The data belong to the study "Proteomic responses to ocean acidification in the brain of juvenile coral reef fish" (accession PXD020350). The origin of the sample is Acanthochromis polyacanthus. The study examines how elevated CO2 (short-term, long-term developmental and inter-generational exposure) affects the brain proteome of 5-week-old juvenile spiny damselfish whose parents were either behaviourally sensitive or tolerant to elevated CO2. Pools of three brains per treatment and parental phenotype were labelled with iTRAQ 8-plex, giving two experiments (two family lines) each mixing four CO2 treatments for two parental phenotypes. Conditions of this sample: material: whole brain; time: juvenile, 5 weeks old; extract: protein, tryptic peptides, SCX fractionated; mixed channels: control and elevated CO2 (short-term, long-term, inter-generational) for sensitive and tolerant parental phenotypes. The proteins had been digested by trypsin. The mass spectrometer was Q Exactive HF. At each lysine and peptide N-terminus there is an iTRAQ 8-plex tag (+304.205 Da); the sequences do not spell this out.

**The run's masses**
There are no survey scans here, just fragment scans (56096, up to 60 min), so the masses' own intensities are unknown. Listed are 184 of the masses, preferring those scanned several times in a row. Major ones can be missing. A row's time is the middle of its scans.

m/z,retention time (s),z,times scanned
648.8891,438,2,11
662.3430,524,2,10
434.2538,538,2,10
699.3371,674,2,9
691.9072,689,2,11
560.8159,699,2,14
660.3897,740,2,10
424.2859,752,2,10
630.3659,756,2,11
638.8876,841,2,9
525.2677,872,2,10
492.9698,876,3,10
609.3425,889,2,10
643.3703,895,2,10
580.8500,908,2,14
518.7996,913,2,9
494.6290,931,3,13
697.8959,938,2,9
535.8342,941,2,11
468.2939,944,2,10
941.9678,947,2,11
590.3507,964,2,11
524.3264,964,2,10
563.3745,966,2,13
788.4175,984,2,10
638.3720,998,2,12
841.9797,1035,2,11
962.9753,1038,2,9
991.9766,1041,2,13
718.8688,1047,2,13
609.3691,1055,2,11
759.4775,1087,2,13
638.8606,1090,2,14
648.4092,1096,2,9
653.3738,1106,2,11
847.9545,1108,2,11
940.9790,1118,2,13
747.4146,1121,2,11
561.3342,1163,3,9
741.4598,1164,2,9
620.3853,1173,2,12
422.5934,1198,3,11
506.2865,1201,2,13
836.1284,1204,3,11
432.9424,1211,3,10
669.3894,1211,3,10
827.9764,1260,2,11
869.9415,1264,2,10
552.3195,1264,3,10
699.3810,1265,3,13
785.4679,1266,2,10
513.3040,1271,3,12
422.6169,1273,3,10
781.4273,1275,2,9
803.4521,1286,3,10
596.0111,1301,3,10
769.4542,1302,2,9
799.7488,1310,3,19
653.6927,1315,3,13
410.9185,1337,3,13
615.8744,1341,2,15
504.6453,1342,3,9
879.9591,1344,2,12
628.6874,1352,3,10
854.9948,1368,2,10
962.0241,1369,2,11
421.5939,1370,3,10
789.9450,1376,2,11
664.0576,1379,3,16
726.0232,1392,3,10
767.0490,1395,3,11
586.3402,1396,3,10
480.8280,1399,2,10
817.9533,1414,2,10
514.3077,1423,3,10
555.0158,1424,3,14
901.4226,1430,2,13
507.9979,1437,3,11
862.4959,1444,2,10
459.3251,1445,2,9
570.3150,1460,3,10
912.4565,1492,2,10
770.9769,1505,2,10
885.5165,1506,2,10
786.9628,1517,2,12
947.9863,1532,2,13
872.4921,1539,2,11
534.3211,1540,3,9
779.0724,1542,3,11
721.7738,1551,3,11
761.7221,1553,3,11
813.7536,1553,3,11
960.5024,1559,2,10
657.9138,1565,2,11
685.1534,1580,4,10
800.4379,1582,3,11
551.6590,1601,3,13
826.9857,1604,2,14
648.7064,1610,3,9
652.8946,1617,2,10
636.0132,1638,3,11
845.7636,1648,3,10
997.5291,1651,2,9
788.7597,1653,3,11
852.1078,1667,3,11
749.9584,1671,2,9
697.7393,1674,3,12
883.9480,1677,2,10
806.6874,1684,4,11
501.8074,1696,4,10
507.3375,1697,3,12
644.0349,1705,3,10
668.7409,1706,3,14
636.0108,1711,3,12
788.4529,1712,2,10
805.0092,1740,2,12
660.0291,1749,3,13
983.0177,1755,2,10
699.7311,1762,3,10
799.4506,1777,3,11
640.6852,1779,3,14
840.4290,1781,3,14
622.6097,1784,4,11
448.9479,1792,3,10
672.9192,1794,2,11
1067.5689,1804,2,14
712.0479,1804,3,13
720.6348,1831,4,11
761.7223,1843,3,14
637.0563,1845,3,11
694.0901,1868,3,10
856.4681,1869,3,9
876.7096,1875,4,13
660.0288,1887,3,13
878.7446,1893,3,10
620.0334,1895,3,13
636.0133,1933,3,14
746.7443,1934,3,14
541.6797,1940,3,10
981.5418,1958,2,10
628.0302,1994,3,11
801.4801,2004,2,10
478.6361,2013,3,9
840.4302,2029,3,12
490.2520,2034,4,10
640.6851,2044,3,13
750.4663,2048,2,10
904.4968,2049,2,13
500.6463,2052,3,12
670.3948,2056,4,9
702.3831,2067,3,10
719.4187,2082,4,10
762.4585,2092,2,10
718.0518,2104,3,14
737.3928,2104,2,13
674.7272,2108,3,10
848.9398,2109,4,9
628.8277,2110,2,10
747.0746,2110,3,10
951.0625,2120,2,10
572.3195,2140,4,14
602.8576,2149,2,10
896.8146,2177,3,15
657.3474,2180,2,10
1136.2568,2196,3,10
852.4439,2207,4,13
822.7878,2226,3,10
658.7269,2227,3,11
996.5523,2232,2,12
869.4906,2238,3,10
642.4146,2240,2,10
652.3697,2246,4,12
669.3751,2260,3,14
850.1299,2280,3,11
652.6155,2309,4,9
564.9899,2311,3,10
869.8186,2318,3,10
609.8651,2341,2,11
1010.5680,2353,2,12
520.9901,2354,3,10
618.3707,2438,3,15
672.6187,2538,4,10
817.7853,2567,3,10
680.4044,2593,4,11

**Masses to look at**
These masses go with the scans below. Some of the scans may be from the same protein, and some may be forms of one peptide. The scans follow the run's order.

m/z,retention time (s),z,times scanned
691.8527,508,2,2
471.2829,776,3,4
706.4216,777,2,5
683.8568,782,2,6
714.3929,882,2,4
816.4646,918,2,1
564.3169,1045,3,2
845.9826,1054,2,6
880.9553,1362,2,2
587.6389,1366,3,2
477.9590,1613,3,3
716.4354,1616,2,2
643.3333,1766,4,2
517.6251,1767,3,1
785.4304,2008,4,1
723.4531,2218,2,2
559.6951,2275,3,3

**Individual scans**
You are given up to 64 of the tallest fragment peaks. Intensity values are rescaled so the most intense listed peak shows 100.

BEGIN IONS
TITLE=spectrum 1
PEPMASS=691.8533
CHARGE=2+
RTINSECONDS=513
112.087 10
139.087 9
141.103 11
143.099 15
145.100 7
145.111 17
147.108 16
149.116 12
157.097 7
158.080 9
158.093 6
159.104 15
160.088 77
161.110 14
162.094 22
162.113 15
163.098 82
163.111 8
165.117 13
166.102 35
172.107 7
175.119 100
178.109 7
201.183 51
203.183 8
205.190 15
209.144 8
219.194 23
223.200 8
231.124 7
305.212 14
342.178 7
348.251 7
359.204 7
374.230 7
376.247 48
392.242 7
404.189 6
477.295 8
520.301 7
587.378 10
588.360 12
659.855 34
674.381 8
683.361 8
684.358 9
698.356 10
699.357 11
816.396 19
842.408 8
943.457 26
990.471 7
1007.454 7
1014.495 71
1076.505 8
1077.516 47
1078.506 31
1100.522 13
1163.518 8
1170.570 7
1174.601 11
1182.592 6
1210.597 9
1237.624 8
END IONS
Matches:
  ATM[+15.9949]QNLNDR	probable, 95%
From: Si:ch211-156l18.7 (A0A3Q1F4C7)
Explained peaks: 112.09 is imm R-NH3, 158.09 is y1-NH3, 175.12 is y1, 305.21 is intact tag, 348.25 is a1, 376.25 is b1, 404.19 is y3, 477.30 is b2, 659.86 is precursor-CH4SO 2+, 842.41 is y7-CH4SO, 943.46 is y8-CH4SO, 1007.45 is y8

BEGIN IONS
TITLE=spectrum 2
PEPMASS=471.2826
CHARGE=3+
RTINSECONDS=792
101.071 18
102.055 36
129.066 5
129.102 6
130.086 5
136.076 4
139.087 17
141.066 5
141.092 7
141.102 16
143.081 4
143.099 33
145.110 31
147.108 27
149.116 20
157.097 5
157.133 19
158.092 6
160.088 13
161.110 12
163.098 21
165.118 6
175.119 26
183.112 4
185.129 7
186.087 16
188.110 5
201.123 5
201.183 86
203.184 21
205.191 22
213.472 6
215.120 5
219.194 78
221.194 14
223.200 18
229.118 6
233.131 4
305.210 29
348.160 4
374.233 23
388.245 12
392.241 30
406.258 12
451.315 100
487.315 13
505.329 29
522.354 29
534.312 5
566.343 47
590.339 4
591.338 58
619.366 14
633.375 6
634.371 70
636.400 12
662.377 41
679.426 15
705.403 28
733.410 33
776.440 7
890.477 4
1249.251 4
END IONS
Matches:
  SLEAANAK	confident, 99%
From: Si:ch211-156l18.7 (A0A3Q1F4C7)
Explained peaks: 102.06 is imm E, 305.21 is intact tag, 392.24 is b1, 451.32 is y1, 487.32 is b2-H2O, 505.33 is b2, 522.35 is y2, 619.37 is y3-NH3, 634.37 is b3, 636.40 is y3, 705.40 is b4, 776.44 is b5, 890.48 is b6
Probable second peptide in the scan: TQGAALDK, charge 3, m/z 471.28; its peaks: 534.31 is b2, 566.34 is y2, 591.34 is b3, 662.38 is b4, 679.43 is y3, 733.41 is b5

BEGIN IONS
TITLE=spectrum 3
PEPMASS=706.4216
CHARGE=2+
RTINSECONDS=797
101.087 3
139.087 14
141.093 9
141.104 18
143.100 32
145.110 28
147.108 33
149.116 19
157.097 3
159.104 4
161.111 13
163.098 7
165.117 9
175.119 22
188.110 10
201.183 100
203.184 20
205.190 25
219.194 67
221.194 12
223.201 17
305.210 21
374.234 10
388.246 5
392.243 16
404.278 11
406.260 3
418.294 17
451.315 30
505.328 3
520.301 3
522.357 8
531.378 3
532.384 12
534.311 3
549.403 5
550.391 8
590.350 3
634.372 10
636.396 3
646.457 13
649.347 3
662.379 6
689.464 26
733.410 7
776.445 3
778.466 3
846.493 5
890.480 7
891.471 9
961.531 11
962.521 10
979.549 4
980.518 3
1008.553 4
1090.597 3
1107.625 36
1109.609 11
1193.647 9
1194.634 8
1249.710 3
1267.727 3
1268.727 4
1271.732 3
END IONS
Same neutral mass as scan 2, at another charge and at about the same time. The peaks in common include that scan's b1, b2, b3, b5, b6, y1, y2 and y3.
Matches:
  SLEAANAK	probable, 90%
From: Si:ch211-156l18.7 (A0A3Q1F4C7)
Explained peaks: 305.21 is intact tag, 392.24 is b1, 451.32 is y1, 505.33 is b2, 522.36 is y2, 634.37 is b3, 636.40 is y3, 776.45 is b5, 778.47 is y5, 890.48 is b6, 961.53 is b7

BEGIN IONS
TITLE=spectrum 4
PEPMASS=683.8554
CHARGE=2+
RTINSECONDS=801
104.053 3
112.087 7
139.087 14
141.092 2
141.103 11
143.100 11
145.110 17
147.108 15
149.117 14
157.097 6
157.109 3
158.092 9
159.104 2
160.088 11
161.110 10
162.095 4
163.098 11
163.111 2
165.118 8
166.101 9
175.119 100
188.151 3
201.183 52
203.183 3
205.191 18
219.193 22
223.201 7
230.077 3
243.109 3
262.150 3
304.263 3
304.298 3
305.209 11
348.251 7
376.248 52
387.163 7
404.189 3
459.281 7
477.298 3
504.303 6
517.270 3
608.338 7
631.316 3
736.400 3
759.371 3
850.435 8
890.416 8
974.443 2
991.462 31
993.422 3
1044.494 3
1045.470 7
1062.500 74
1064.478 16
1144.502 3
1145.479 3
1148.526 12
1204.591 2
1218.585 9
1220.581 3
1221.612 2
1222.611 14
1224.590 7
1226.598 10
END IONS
Relative to scan 1, the neutral mass is about 16.00 Da lighter. The peaks in common include that scan's b1, b2, y1 and y3. Moved by the same mass: scan 1's y8 to 991.46.
Matches:
  ATMQNLNDR	confident, 99%
From: Si:ch211-156l18.7 (A0A3Q1F4C7)
Explained peaks: 104.05 is imm M, 112.09 is imm R-NH3, 157.11 is y1-H2O, 158.09 is y1-NH3, 175.12 is y1, 348.25 is a1, 376.25 is b1, 387.16 is y3-NH3, 404.19 is y3, 459.28 is b2-H2O, 477.30 is b2, 517.27 is y4, 608.34 is b3, 631.32 is y5, 736.40 is b4, 759.37 is y6, 850.44 is b5, 890.42 is y7, 974.44 is y8-NH3, 991.46 is y8

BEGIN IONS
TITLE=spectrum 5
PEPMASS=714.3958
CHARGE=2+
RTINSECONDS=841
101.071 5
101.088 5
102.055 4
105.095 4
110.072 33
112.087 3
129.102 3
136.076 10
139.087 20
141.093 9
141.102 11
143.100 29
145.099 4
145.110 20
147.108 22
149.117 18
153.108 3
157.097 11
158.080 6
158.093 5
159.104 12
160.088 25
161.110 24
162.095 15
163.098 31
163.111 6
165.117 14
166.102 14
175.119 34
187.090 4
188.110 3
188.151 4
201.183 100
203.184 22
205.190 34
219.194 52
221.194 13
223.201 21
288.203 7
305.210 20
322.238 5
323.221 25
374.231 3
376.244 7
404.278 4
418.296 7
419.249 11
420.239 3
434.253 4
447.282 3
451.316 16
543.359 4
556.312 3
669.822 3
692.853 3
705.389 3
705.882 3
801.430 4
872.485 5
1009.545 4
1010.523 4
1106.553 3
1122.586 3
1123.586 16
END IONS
Matches:
  NHAEELAALR	confident, 99%
From: Si:ch211-156l18.7 (A0A3Q1F4C7)
Explained peaks: 102.06 is imm E, 110.07 is imm H, 112.09 is imm R-NH3, 158.09 is y1-NH3, 175.12 is y1, 288.20 is y2, 419.25 is b1, 543.36 is y5, 556.31 is b2, 705.39 is precursor-H2O 2+, 705.88 is precursor-NH3 2+, 872.49 is y8, 1009.55 is y9, 1122.59 is b8-H2O, 1123.59 is b8-NH3

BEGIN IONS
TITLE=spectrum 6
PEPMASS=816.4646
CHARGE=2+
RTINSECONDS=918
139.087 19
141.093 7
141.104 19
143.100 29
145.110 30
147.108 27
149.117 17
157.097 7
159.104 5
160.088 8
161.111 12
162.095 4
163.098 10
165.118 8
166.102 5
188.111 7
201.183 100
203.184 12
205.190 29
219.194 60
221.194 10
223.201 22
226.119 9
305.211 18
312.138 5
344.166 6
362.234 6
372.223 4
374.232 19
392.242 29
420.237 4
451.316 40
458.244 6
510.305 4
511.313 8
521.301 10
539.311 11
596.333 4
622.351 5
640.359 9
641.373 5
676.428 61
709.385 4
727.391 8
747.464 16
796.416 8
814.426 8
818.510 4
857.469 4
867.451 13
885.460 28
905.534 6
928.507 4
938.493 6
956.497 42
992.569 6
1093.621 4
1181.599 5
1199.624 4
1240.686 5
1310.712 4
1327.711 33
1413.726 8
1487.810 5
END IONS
Matches:
  SFTSSAAPQK	confident, 99%
From: Si:ch211-156l18.7 (A0A3Q1F4C7)
Explained peaks: 305.21 is intact tag, 392.24 is b1, 451.32 is y1, 511.31 is a2, 521.30 is b2-H2O, 539.31 is b2, 622.35 is b3-H2O, 640.36 is b3, 676.43 is y3, 709.39 is b4-H2O, 727.39 is b4, 747.46 is y4, 796.42 is b5-H2O, 814.43 is b5, 818.51 is y5, 857.47 is a6, 867.45 is b6-H2O, 885.46 is b6, 905.53 is y6, 928.51 is a7, 938.49 is b7-H2O, 956.50 is b7, 992.57 is y7, 1093.62 is y8, 1181.60 is b9, 1240.69 is y9

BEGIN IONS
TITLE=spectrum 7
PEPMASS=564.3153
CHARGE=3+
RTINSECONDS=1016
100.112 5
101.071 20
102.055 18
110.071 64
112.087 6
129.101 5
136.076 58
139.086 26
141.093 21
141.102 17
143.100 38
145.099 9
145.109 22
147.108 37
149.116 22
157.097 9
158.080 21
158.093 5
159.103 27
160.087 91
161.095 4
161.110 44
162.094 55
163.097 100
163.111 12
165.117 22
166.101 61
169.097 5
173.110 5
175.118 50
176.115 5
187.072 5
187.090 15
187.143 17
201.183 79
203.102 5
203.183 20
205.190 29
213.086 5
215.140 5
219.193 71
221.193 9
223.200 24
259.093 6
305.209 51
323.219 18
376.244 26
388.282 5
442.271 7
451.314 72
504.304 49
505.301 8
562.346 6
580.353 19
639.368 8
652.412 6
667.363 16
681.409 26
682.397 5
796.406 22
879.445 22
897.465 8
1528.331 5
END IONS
Matches:
  AQYETITEK	probable, 90%
From: Si:ch211-156l18.7 (A0A3Q1F4C7)
Explained peaks: 101.07 is imm Q, 102.06 is imm E, 136.08 is imm Y, 305.21 is intact tag, 376.24 is b1, 451.31 is y1, 504.30 is b2, 562.35 is y2-H2O, 580.35 is y2, 639.37 is a3, 667.36 is b3, 681.41 is y3, 796.41 is b4, 879.45 is b5-H2O, 897.47 is b5

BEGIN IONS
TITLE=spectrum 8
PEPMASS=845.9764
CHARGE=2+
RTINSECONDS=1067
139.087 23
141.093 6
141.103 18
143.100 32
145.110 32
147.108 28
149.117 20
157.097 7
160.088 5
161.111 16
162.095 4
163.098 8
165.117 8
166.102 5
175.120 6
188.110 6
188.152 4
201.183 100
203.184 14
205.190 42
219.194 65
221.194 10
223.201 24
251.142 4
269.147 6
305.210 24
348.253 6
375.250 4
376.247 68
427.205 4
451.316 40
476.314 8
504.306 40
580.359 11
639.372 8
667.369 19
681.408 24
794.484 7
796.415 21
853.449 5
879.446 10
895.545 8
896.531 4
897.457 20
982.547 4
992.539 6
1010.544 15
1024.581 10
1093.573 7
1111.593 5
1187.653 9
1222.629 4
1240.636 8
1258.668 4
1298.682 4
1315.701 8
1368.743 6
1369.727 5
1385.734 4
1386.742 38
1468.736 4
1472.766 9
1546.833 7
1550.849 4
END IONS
Same neutral mass as scan 7, in a different charge state. Recurring here: scan 7's b1, b2, b3, b4, b5, y1, y2 and y3.
Matches:
  AQYETITEK	confident, 99%
From: Si:ch211-156l18.7 (A0A3Q1F4C7)
Explained peaks: 305.21 is intact tag, 348.25 is a1, 376.25 is b1, 451.32 is y1, 476.31 is a2, 504.31 is b2, 580.36 is y2, 639.37 is a3, 667.37 is b3, 681.41 is y3, 794.48 is y4, 796.42 is b4, 879.45 is b5-H2O, 895.55 is y5, 897.46 is b5, 982.55 is a6, 992.54 is b6-H2O, 1010.54 is b6, 1024.58 is y6, 1093.57 is b7-H2O, 1111.59 is b7, 1187.65 is y7, 1222.63 is b8-H2O, 1240.64 is b8, 1298.68 is y8-NH3, 1315.70 is y8

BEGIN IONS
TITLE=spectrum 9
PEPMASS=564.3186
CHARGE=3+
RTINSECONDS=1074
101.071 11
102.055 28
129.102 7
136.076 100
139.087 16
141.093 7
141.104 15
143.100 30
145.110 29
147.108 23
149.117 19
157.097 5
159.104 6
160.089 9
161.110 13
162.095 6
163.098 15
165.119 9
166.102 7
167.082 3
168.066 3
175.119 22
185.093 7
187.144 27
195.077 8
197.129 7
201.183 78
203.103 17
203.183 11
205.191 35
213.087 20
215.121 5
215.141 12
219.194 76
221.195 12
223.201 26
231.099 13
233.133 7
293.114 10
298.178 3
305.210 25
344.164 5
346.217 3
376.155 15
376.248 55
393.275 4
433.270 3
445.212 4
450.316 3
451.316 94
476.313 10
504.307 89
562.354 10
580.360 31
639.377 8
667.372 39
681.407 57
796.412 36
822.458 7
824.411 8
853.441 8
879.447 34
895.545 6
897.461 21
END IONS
Same neutral mass as scan 8, in a different charge state and at about the same time. Shared peaks include that scan's b2, b3, b4, b5, y1, y2, y3 and y5.
Matches:
  AQYETITEK	confident, 99%
From: Si:ch211-156l18.7 (A0A3Q1F4C7)
Explained peaks: 101.07 is imm Q, 102.06 is imm E, 136.08 is imm Y, 187.14 is TI-CO internal, 197.13 is TI-H2O internal, 203.10 is ET-CO internal, 213.09 is ET-H2O internal, 215.14 is TI internal, 231.10 is ET internal, 293.11 is YE internal, 305.21 is intact tag, 376.25 is b1, 451.32 is y1, 476.31 is a2, 504.31 is b2, 562.35 is y2-H2O, 580.36 is y2, 639.38 is a3, 667.37 is b3, 681.41 is y3, 796.41 is b4, 879.45 is b5-H2O, 895.55 is y5, 897.46 is b5

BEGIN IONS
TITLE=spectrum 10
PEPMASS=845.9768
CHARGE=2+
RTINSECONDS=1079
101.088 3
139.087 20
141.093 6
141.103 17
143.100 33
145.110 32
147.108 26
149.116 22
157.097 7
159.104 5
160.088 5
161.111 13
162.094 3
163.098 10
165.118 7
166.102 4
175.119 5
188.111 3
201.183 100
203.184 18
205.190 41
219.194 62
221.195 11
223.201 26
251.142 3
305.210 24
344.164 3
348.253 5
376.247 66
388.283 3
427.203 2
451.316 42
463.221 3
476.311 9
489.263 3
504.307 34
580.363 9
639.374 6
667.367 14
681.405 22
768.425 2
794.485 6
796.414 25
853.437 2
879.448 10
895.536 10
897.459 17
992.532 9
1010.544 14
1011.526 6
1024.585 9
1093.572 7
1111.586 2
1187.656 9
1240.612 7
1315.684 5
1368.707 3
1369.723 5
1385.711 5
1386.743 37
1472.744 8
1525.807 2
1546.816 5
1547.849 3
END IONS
The same precursor as scan 8 and at about the same time. Shared peaks include that scan's y1, y2, y3, y4, y5, y6, y7 and y8.
Matches:
  AQYETITEK	confident, 99%
From: Si:ch211-156l18.7 (A0A3Q1F4C7)
Explained peaks: 305.21 is intact tag, 348.25 is a1, 376.25 is b1, 451.32 is y1, 476.31 is a2, 504.31 is b2, 580.36 is y2, 639.37 is a3, 667.37 is b3, 681.41 is y3, 794.49 is y4, 796.41 is b4, 879.45 is b5-H2O, 895.54 is y5, 897.46 is b5, 992.53 is b6-H2O, 1010.54 is b6, 1024.59 is y6, 1093.57 is b7-H2O, 1111.59 is b7, 1187.66 is y7, 1240.61 is b8, 1315.68 is y8

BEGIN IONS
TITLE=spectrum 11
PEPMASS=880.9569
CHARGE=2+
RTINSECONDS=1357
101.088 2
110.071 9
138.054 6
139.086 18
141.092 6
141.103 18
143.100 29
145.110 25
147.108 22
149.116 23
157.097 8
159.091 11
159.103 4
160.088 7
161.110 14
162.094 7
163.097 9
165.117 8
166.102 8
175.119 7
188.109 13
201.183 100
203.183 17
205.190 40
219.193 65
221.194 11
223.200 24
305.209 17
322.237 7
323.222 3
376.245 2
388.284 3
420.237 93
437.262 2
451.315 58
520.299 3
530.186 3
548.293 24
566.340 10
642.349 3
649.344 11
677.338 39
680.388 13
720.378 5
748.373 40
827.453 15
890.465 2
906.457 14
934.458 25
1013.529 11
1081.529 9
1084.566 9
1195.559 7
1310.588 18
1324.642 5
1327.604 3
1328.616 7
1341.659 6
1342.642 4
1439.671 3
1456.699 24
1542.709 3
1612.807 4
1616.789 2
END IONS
Matches:
  DQEAWFNDK	confident, 99%
From: Si:ch211-156l18.7 (A0A3Q1F4C7)
Explained peaks: 159.09 is imm W, 305.21 is intact tag, 420.24 is b1, 451.32 is y1, 520.30 is a2, 548.29 is b2, 566.34 is y2, 649.34 is a3, 677.34 is b3, 680.39 is y3, 720.38 is a4, 748.37 is b4, 827.45 is y4, 906.46 is a5, 934.46 is b5, 1013.53 is y5, 1081.53 is b6, 1084.57 is y6, 1195.56 is b7, 1310.59 is b8, 1324.64 is y8-NH3, 1341.66 is y8

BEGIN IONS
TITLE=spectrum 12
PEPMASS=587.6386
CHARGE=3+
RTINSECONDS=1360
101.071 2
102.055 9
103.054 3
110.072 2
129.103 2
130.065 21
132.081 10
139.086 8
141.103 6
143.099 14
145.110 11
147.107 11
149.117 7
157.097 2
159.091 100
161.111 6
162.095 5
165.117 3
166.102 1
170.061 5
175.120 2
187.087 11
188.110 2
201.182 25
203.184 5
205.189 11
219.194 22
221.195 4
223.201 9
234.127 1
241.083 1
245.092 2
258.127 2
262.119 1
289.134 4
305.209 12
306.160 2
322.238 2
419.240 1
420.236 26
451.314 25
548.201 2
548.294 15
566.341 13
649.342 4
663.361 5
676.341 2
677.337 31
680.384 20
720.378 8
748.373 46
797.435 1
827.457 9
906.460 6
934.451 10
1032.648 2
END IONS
The same neutral mass as scan 11, at another charge and at about the same time. Recurring here: scan 11's b2, b3, b4, b5, y1, y2, y3 and y4.
Matches:
  DQEAWFNDK	confident, 99%
From: Si:ch211-156l18.7 (A0A3Q1F4C7)
Explained peaks: 101.07 is imm Q, 102.06 is imm E, 159.09 is imm W, 262.12 is FN internal, 305.21 is intact tag, 420.24 is b1, 451.31 is y1, 548.29 is b2, 566.34 is y2, 649.34 is a3, 663.36 is y3-NH3, 677.34 is b3, 680.38 is y3, 720.38 is a4, 748.37 is b4, 827.46 is y4, 906.46 is a5, 934.45 is b5

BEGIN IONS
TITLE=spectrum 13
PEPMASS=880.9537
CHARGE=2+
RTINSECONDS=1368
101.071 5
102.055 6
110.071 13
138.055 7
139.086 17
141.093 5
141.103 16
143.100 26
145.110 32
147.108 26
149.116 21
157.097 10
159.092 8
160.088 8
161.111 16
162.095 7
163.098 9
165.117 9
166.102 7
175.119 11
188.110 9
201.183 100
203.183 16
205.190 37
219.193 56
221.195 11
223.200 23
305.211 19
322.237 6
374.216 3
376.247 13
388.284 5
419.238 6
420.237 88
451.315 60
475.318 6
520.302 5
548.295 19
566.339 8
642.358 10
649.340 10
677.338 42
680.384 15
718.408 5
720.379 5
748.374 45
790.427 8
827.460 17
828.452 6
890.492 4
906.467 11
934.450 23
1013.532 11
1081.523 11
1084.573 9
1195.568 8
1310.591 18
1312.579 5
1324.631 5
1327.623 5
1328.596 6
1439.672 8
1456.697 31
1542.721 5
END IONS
The same neutral mass as scan 12, in a different charge state and at about the same time. Recurring here: scan 12's b2, b3, b4, b5, y1, y2, y3 and y4.
Matches:
  DQEAWFNDK	confident, 99%
From: Si:ch211-156l18.7 (A0A3Q1F4C7)
Explained peaks: 101.07 is imm Q, 102.06 is imm E, 159.09 is imm W, 305.21 is intact tag, 420.24 is b1, 451.32 is y1, 520.30 is a2, 548.30 is b2, 566.34 is y2, 649.34 is a3, 677.34 is b3, 680.38 is y3, 720.38 is a4, 748.37 is b4, 827.46 is y4, 934.45 is b5, 1013.53 is y5, 1081.52 is b6, 1084.57 is y6, 1195.57 is b7, 1310.59 is b8, 1324.63 is y8-NH3

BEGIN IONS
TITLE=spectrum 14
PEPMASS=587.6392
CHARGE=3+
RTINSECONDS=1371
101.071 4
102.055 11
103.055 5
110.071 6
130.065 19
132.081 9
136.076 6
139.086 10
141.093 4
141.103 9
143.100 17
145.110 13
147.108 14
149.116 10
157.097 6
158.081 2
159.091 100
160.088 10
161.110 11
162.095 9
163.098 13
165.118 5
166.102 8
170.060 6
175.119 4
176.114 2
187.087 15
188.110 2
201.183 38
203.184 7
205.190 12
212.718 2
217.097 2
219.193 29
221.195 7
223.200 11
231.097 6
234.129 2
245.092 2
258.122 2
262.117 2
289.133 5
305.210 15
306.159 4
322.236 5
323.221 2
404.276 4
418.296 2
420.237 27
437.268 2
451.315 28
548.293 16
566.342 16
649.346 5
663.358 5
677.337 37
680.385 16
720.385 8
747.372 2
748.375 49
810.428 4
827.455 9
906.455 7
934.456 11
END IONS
Same precursor as scan 12 and at about the same time. Recurring here: that scan's b2, b3, b4, b5, y1, y2, y3 and y4.
Matches:
  DQEAWFNDK	confident, 99%
From: Si:ch211-156l18.7 (A0A3Q1F4C7)
Explained peaks: 101.07 is imm Q, 102.06 is imm E, 159.09 is imm W, 258.12 is AW internal, 262.12 is FN internal, 305.21 is intact tag, 420.24 is b1, 451.32 is y1, 548.29 is b2, 566.34 is y2, 649.35 is a3, 663.36 is y3-NH3, 677.34 is b3, 680.39 is y3, 748.38 is b4, 810.43 is y4-NH3, 827.46 is y4, 906.46 is a5, 934.46 is b5

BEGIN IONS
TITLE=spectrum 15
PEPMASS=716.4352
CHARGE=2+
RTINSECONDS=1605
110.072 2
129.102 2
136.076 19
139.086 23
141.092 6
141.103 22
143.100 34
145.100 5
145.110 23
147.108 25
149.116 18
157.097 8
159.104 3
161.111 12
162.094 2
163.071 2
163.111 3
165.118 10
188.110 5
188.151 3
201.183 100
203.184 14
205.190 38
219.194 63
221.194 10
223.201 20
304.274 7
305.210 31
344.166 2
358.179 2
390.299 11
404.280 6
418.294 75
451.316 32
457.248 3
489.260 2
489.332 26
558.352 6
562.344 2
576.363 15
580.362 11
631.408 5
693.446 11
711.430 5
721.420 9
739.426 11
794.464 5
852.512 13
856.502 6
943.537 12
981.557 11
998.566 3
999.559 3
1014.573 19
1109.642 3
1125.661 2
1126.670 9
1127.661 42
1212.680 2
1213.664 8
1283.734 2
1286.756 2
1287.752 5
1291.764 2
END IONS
Matches:
  LASYLEK	confident, 99%
From: Si:ch211-156l18.7 (A0A3Q1F4C7)
Explained peaks: 136.08 is imm Y, 305.21 is intact tag, 390.30 is a1, 418.29 is b1, 451.32 is y1, 489.33 is b2, 558.35 is b3-H2O, 562.34 is y2-H2O, 576.36 is b3, 580.36 is y2, 693.45 is y3, 711.43 is a4, 721.42 is b4-H2O, 739.43 is b4, 852.51 is b5, 856.50 is y4, 943.54 is y5, 981.56 is b6, 1014.57 is y6

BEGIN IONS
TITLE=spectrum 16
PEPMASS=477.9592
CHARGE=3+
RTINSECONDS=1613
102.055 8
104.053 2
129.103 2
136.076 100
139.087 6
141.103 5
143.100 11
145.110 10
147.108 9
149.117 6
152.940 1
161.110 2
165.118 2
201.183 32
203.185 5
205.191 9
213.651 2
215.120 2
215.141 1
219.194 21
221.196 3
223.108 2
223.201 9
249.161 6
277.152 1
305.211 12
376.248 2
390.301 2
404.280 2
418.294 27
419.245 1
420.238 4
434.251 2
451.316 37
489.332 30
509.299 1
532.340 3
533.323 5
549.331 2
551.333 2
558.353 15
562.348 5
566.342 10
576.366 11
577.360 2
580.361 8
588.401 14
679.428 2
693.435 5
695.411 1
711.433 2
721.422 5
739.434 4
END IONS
Same neutral mass as scan 15, at another charge and at about the same time. Shared peaks include that scan's b1, b2, b3, b4, y1, y2 and y3.
Matches:
  LASYLEK	confident, 99%
From: Si:ch211-156l18.7 (A0A3Q1F4C7)
Explained peaks: 102.06 is imm E, 136.08 is imm Y, 249.16 is YL-CO internal, 277.15 is YL internal, 305.21 is intact tag, 390.30 is a1, 418.29 is b1, 420.24 is y4-NH3 2+, 451.32 is y1, 489.33 is b2, 558.35 is b3-H2O, 562.35 is y2-H2O, 576.37 is b3, 580.36 is y2, 693.44 is y3, 711.43 is a4, 721.42 is b4-H2O, 739.43 is b4

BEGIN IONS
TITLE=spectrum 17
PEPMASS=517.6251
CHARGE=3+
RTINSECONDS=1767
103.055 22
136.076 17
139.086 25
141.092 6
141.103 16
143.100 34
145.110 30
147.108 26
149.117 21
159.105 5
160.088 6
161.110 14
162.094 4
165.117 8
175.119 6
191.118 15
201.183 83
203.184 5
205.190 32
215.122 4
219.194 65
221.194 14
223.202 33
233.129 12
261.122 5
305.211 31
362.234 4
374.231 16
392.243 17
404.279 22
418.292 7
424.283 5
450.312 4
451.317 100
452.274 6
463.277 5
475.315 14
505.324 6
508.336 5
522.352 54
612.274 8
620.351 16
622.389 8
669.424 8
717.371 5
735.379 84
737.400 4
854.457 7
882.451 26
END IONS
Matches:
  SLDDFFAK	confident, 99%
From: Carnitine deficiency-associated gene expressed in ventricle 3 (A0A3Q1EAS3)
Explained peaks: 305.21 is intact tag, 392.24 is b1, 451.32 is y1, 505.32 is b2, 522.35 is y2, 620.35 is b3, 669.42 is y3, 717.37 is b4-H2O, 735.38 is b4, 854.46 is a5, 882.45 is b5

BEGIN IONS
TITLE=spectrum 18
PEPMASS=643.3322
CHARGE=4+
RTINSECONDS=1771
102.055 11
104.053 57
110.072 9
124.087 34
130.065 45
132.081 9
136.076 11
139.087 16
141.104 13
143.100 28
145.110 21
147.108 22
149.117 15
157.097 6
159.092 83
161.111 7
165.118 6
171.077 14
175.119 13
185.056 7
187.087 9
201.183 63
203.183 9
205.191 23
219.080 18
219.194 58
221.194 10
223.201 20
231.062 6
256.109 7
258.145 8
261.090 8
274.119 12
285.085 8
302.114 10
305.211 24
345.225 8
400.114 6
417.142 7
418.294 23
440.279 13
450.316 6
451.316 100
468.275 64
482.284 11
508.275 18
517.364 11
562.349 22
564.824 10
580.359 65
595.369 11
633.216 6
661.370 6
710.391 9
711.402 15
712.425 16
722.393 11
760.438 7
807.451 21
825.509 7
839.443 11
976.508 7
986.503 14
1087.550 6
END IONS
Matches: not identified

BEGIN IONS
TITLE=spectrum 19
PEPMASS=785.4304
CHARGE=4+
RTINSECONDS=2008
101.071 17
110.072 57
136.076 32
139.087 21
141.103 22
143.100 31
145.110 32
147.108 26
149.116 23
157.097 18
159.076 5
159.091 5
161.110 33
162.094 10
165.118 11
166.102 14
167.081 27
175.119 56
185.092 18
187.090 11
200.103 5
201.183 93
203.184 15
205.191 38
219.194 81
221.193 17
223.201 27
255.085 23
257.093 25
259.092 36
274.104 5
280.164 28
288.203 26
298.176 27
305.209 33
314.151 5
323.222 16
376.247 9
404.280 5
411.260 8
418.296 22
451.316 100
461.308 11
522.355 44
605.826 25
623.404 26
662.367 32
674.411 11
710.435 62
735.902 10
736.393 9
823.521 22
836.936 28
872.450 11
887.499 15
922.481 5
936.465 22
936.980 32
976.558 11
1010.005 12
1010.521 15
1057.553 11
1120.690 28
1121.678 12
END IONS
Matches:
  RGPSQGPPEIFSDAQFPSLLSTAK	confident, 99%
From: Carnitine deficiency-associated gene expressed in ventricle 3 (A0A3Q1EAS3)
Explained peaks: 101.07 is imm Q, 274.10 is SDA internal, 280.16 is PSL-H2O internal, 298.18 is PSL internal, 305.21 is intact tag, 411.26 is PSLL internal, 451.32 is y1, 461.31 is b1, 522.36 is y2, 605.83 is b9 2+, 623.40 is y3, 662.37 is b10 2+, 710.44 is y4, 735.90 is b11 2+, 823.52 is y5, 836.94 is b13 2+, 872.45 is b14 2+, 887.50 is b6, 936.47 is b15 2+, 1010.01 is b16 2+, 1120.69 is y8

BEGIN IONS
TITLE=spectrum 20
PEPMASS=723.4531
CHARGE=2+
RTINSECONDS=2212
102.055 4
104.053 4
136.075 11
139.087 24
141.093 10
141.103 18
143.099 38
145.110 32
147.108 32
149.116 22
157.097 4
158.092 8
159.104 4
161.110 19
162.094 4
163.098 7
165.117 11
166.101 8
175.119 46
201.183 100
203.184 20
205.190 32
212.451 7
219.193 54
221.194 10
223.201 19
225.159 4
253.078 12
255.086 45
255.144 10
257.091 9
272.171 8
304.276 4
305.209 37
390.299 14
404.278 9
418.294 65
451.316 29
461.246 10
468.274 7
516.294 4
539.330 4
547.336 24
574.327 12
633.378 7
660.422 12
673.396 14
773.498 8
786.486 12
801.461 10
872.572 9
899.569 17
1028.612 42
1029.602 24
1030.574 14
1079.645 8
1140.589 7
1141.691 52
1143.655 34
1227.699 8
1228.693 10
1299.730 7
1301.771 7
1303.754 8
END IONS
Matches:
  IELLVLGTGAR	confident, 99%
From: NADH dehydrogenase [ubiquinone] 1 alpha subcomplex assembly factor 3 (A0A3Q1EUX3)
Explained peaks: 102.06 is imm E, 158.09 is y1-NH3, 175.12 is y1, 305.21 is intact tag, 390.30 is a1, 418.29 is b1, 461.25 is y5, 547.34 is b2, 574.33 is y6, 660.42 is b3, 673.40 is y7, 773.50 is b4, 786.49 is y8, 872.57 is b5, 899.57 is y9, 1028.61 is y10

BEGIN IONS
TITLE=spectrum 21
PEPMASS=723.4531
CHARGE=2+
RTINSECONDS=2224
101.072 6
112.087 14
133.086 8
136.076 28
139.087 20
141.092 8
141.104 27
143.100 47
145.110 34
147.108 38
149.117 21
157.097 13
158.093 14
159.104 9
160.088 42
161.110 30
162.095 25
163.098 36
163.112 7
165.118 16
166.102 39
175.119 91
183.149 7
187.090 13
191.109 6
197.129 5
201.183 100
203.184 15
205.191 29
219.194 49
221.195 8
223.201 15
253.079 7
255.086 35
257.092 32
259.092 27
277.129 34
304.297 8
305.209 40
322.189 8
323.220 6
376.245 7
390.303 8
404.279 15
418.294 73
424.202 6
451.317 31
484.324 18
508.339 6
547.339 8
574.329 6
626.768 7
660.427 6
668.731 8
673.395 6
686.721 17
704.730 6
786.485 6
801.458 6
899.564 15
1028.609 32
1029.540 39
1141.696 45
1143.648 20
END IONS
The same precursor as scan 20 and at about the same time. Recurring here: that scan's b2, b3, y1, y6, y7, y8, y9 and y10.
Matches:
  IELLVLGTGAR	confident, 99%
From: NADH dehydrogenase [ubiquinone] 1 alpha subcomplex assembly factor 3 (A0A3Q1EUX3)
Explained peaks: 112.09 is imm R-NH3, 158.09 is y1-NH3, 175.12 is y1, 390.30 is a1, 418.29 is b1, 547.34 is b2, 574.33 is y6, 660.43 is b3, 673.40 is y7, 786.49 is y8, 899.56 is y9, 1028.61 is y10

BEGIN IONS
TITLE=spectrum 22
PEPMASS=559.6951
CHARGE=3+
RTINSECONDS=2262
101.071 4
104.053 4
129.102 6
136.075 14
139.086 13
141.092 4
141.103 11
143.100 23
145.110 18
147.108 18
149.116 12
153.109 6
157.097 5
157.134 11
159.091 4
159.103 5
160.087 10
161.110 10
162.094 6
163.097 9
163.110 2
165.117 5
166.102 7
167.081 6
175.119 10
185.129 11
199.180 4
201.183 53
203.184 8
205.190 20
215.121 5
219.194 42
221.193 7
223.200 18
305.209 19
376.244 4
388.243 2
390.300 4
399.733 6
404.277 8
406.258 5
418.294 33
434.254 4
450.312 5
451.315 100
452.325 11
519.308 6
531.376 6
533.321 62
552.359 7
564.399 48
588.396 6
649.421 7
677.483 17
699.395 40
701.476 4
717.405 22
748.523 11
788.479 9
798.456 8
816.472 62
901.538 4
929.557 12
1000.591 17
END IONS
Matches:
  IDPSVLALLK	confident, 99%
From: NADH dehydrogenase [ubiquinone] 1 alpha subcomplex assembly factor 3 (A0A3Q1EUX3)
Explained peaks: 157.13 is LA-CO internal, 185.13 is LA internal, 305.21 is intact tag, 390.30 is a1, 418.29 is b1, 451.32 is y1, 533.32 is b2, 564.40 is y2, 677.48 is y3, 699.40 is b4-H2O, 717.41 is b4, 748.52 is y4, 788.48 is a5, 798.46 is b5-H2O, 816.47 is b5, 929.56 is b6, 1000.59 is b7

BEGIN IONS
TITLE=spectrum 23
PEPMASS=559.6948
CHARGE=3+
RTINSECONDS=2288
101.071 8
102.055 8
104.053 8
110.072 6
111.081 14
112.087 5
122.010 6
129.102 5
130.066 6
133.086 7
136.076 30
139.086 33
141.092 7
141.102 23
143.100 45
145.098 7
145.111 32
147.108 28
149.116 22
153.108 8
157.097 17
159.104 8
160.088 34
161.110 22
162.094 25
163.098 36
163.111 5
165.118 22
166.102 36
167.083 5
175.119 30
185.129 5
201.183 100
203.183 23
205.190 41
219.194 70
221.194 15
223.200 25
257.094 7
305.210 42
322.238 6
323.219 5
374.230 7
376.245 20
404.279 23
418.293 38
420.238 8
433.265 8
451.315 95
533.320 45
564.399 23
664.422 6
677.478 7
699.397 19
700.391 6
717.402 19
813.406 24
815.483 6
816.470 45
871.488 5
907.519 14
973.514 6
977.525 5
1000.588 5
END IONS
Same precursor as scan 22 and at about the same time. Shared peaks include scan 22's b1, b2, b4, b5, b7, y1, y2 and y3.
Matches:
  IDPSVLALLK	confident, 99%
From: NADH dehydrogenase [ubiquinone] 1 alpha subcomplex assembly factor 3 (A0A3Q1EUX3)
Explained peaks: 305.21 is intact tag, 418.29 is b1, 451.32 is y1, 533.32 is b2, 564.40 is y2, 677.48 is y3, 699.40 is b4-H2O, 717.40 is b4, 816.47 is b5, 1000.59 is b7

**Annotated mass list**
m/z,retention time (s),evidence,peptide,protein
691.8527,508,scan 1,ATM[+15.9949]QNLNDR,Si:ch211-156l18.7 (A0A3Q1F4C7)
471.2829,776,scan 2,SLEAANAK,Si:ch211-156l18.7 (A0A3Q1F4C7)
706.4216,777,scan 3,SLEAANAK,Si:ch211-156l18.7 (A0A3Q1F4C7)
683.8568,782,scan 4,ATMQNLNDR,Si:ch211-156l18.7 (A0A3Q1F4C7)
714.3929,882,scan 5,NHAEELAALR,Si:ch211-156l18.7 (A0A3Q1F4C7)
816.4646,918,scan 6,SFTSSAAPQK,Si:ch211-156l18.7 (A0A3Q1F4C7)
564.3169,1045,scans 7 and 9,AQYETITEK,Si:ch211-156l18.7 (A0A3Q1F4C7)
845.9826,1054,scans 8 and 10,AQYETITEK,Si:ch211-156l18.7 (A0A3Q1F4C7)
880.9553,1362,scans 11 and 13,DQEAWFNDK,Si:ch211-156l18.7 (A0A3Q1F4C7)
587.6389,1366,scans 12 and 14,DQEAWFNDK,Si:ch211-156l18.7 (A0A3Q1F4C7)
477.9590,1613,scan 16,LASYLEK,Si:ch211-156l18.7 (A0A3Q1F4C7)
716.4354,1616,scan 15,LASYLEK,Si:ch211-156l18.7 (A0A3Q1F4C7)
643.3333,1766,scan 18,not assigned,-
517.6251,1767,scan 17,SLDDFFAK,Carnitine deficiency-associated gene expressed in ventricle 3 (A0A3Q1EAS3)
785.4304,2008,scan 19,RGPSQGPPEIFSDAQFPSLLSTAK,Carnitine deficiency-associated gene expressed in ventricle 3 (A0A3Q1EAS3)
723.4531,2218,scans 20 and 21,IELLVLGTGAR,NADH dehydrogenase [ubiquinone] 1 alpha subcomplex assembly factor 3 (A0A3Q1EUX3)
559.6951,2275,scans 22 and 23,IDPSVLALLK,NADH dehydrogenase [ubiquinone] 1 alpha subcomplex assembly factor 3 (A0A3Q1EUX3)

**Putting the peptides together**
- Scans 1, 2, 3, 4, 5, 6, 7, 8, 9, 10, 11, 12, 13, 14, 15 and 16: 7 peptides of Si:ch211-156l18.7 (A0A3Q1F4C7). These scans cover residues 19-28, 89-104, 107-114, 224-233, 261-269 and 273-281 of its 415 residues.
- Scans 17 and 19: 2 peptides of Carnitine deficiency-associated gene expressed in ventricle 3 (A0A3Q1EAS3). These scans cover residues 9-16 and 158-181 of its 228 residues.
- Scans 20, 21, 22 and 23: 2 peptides of NADH dehydrogenase [ubiquinone] 1 alpha subcomplex assembly factor 3 (A0A3Q1EUX3). These scans cover residues 117-127 and 131-140 of its 186 residues.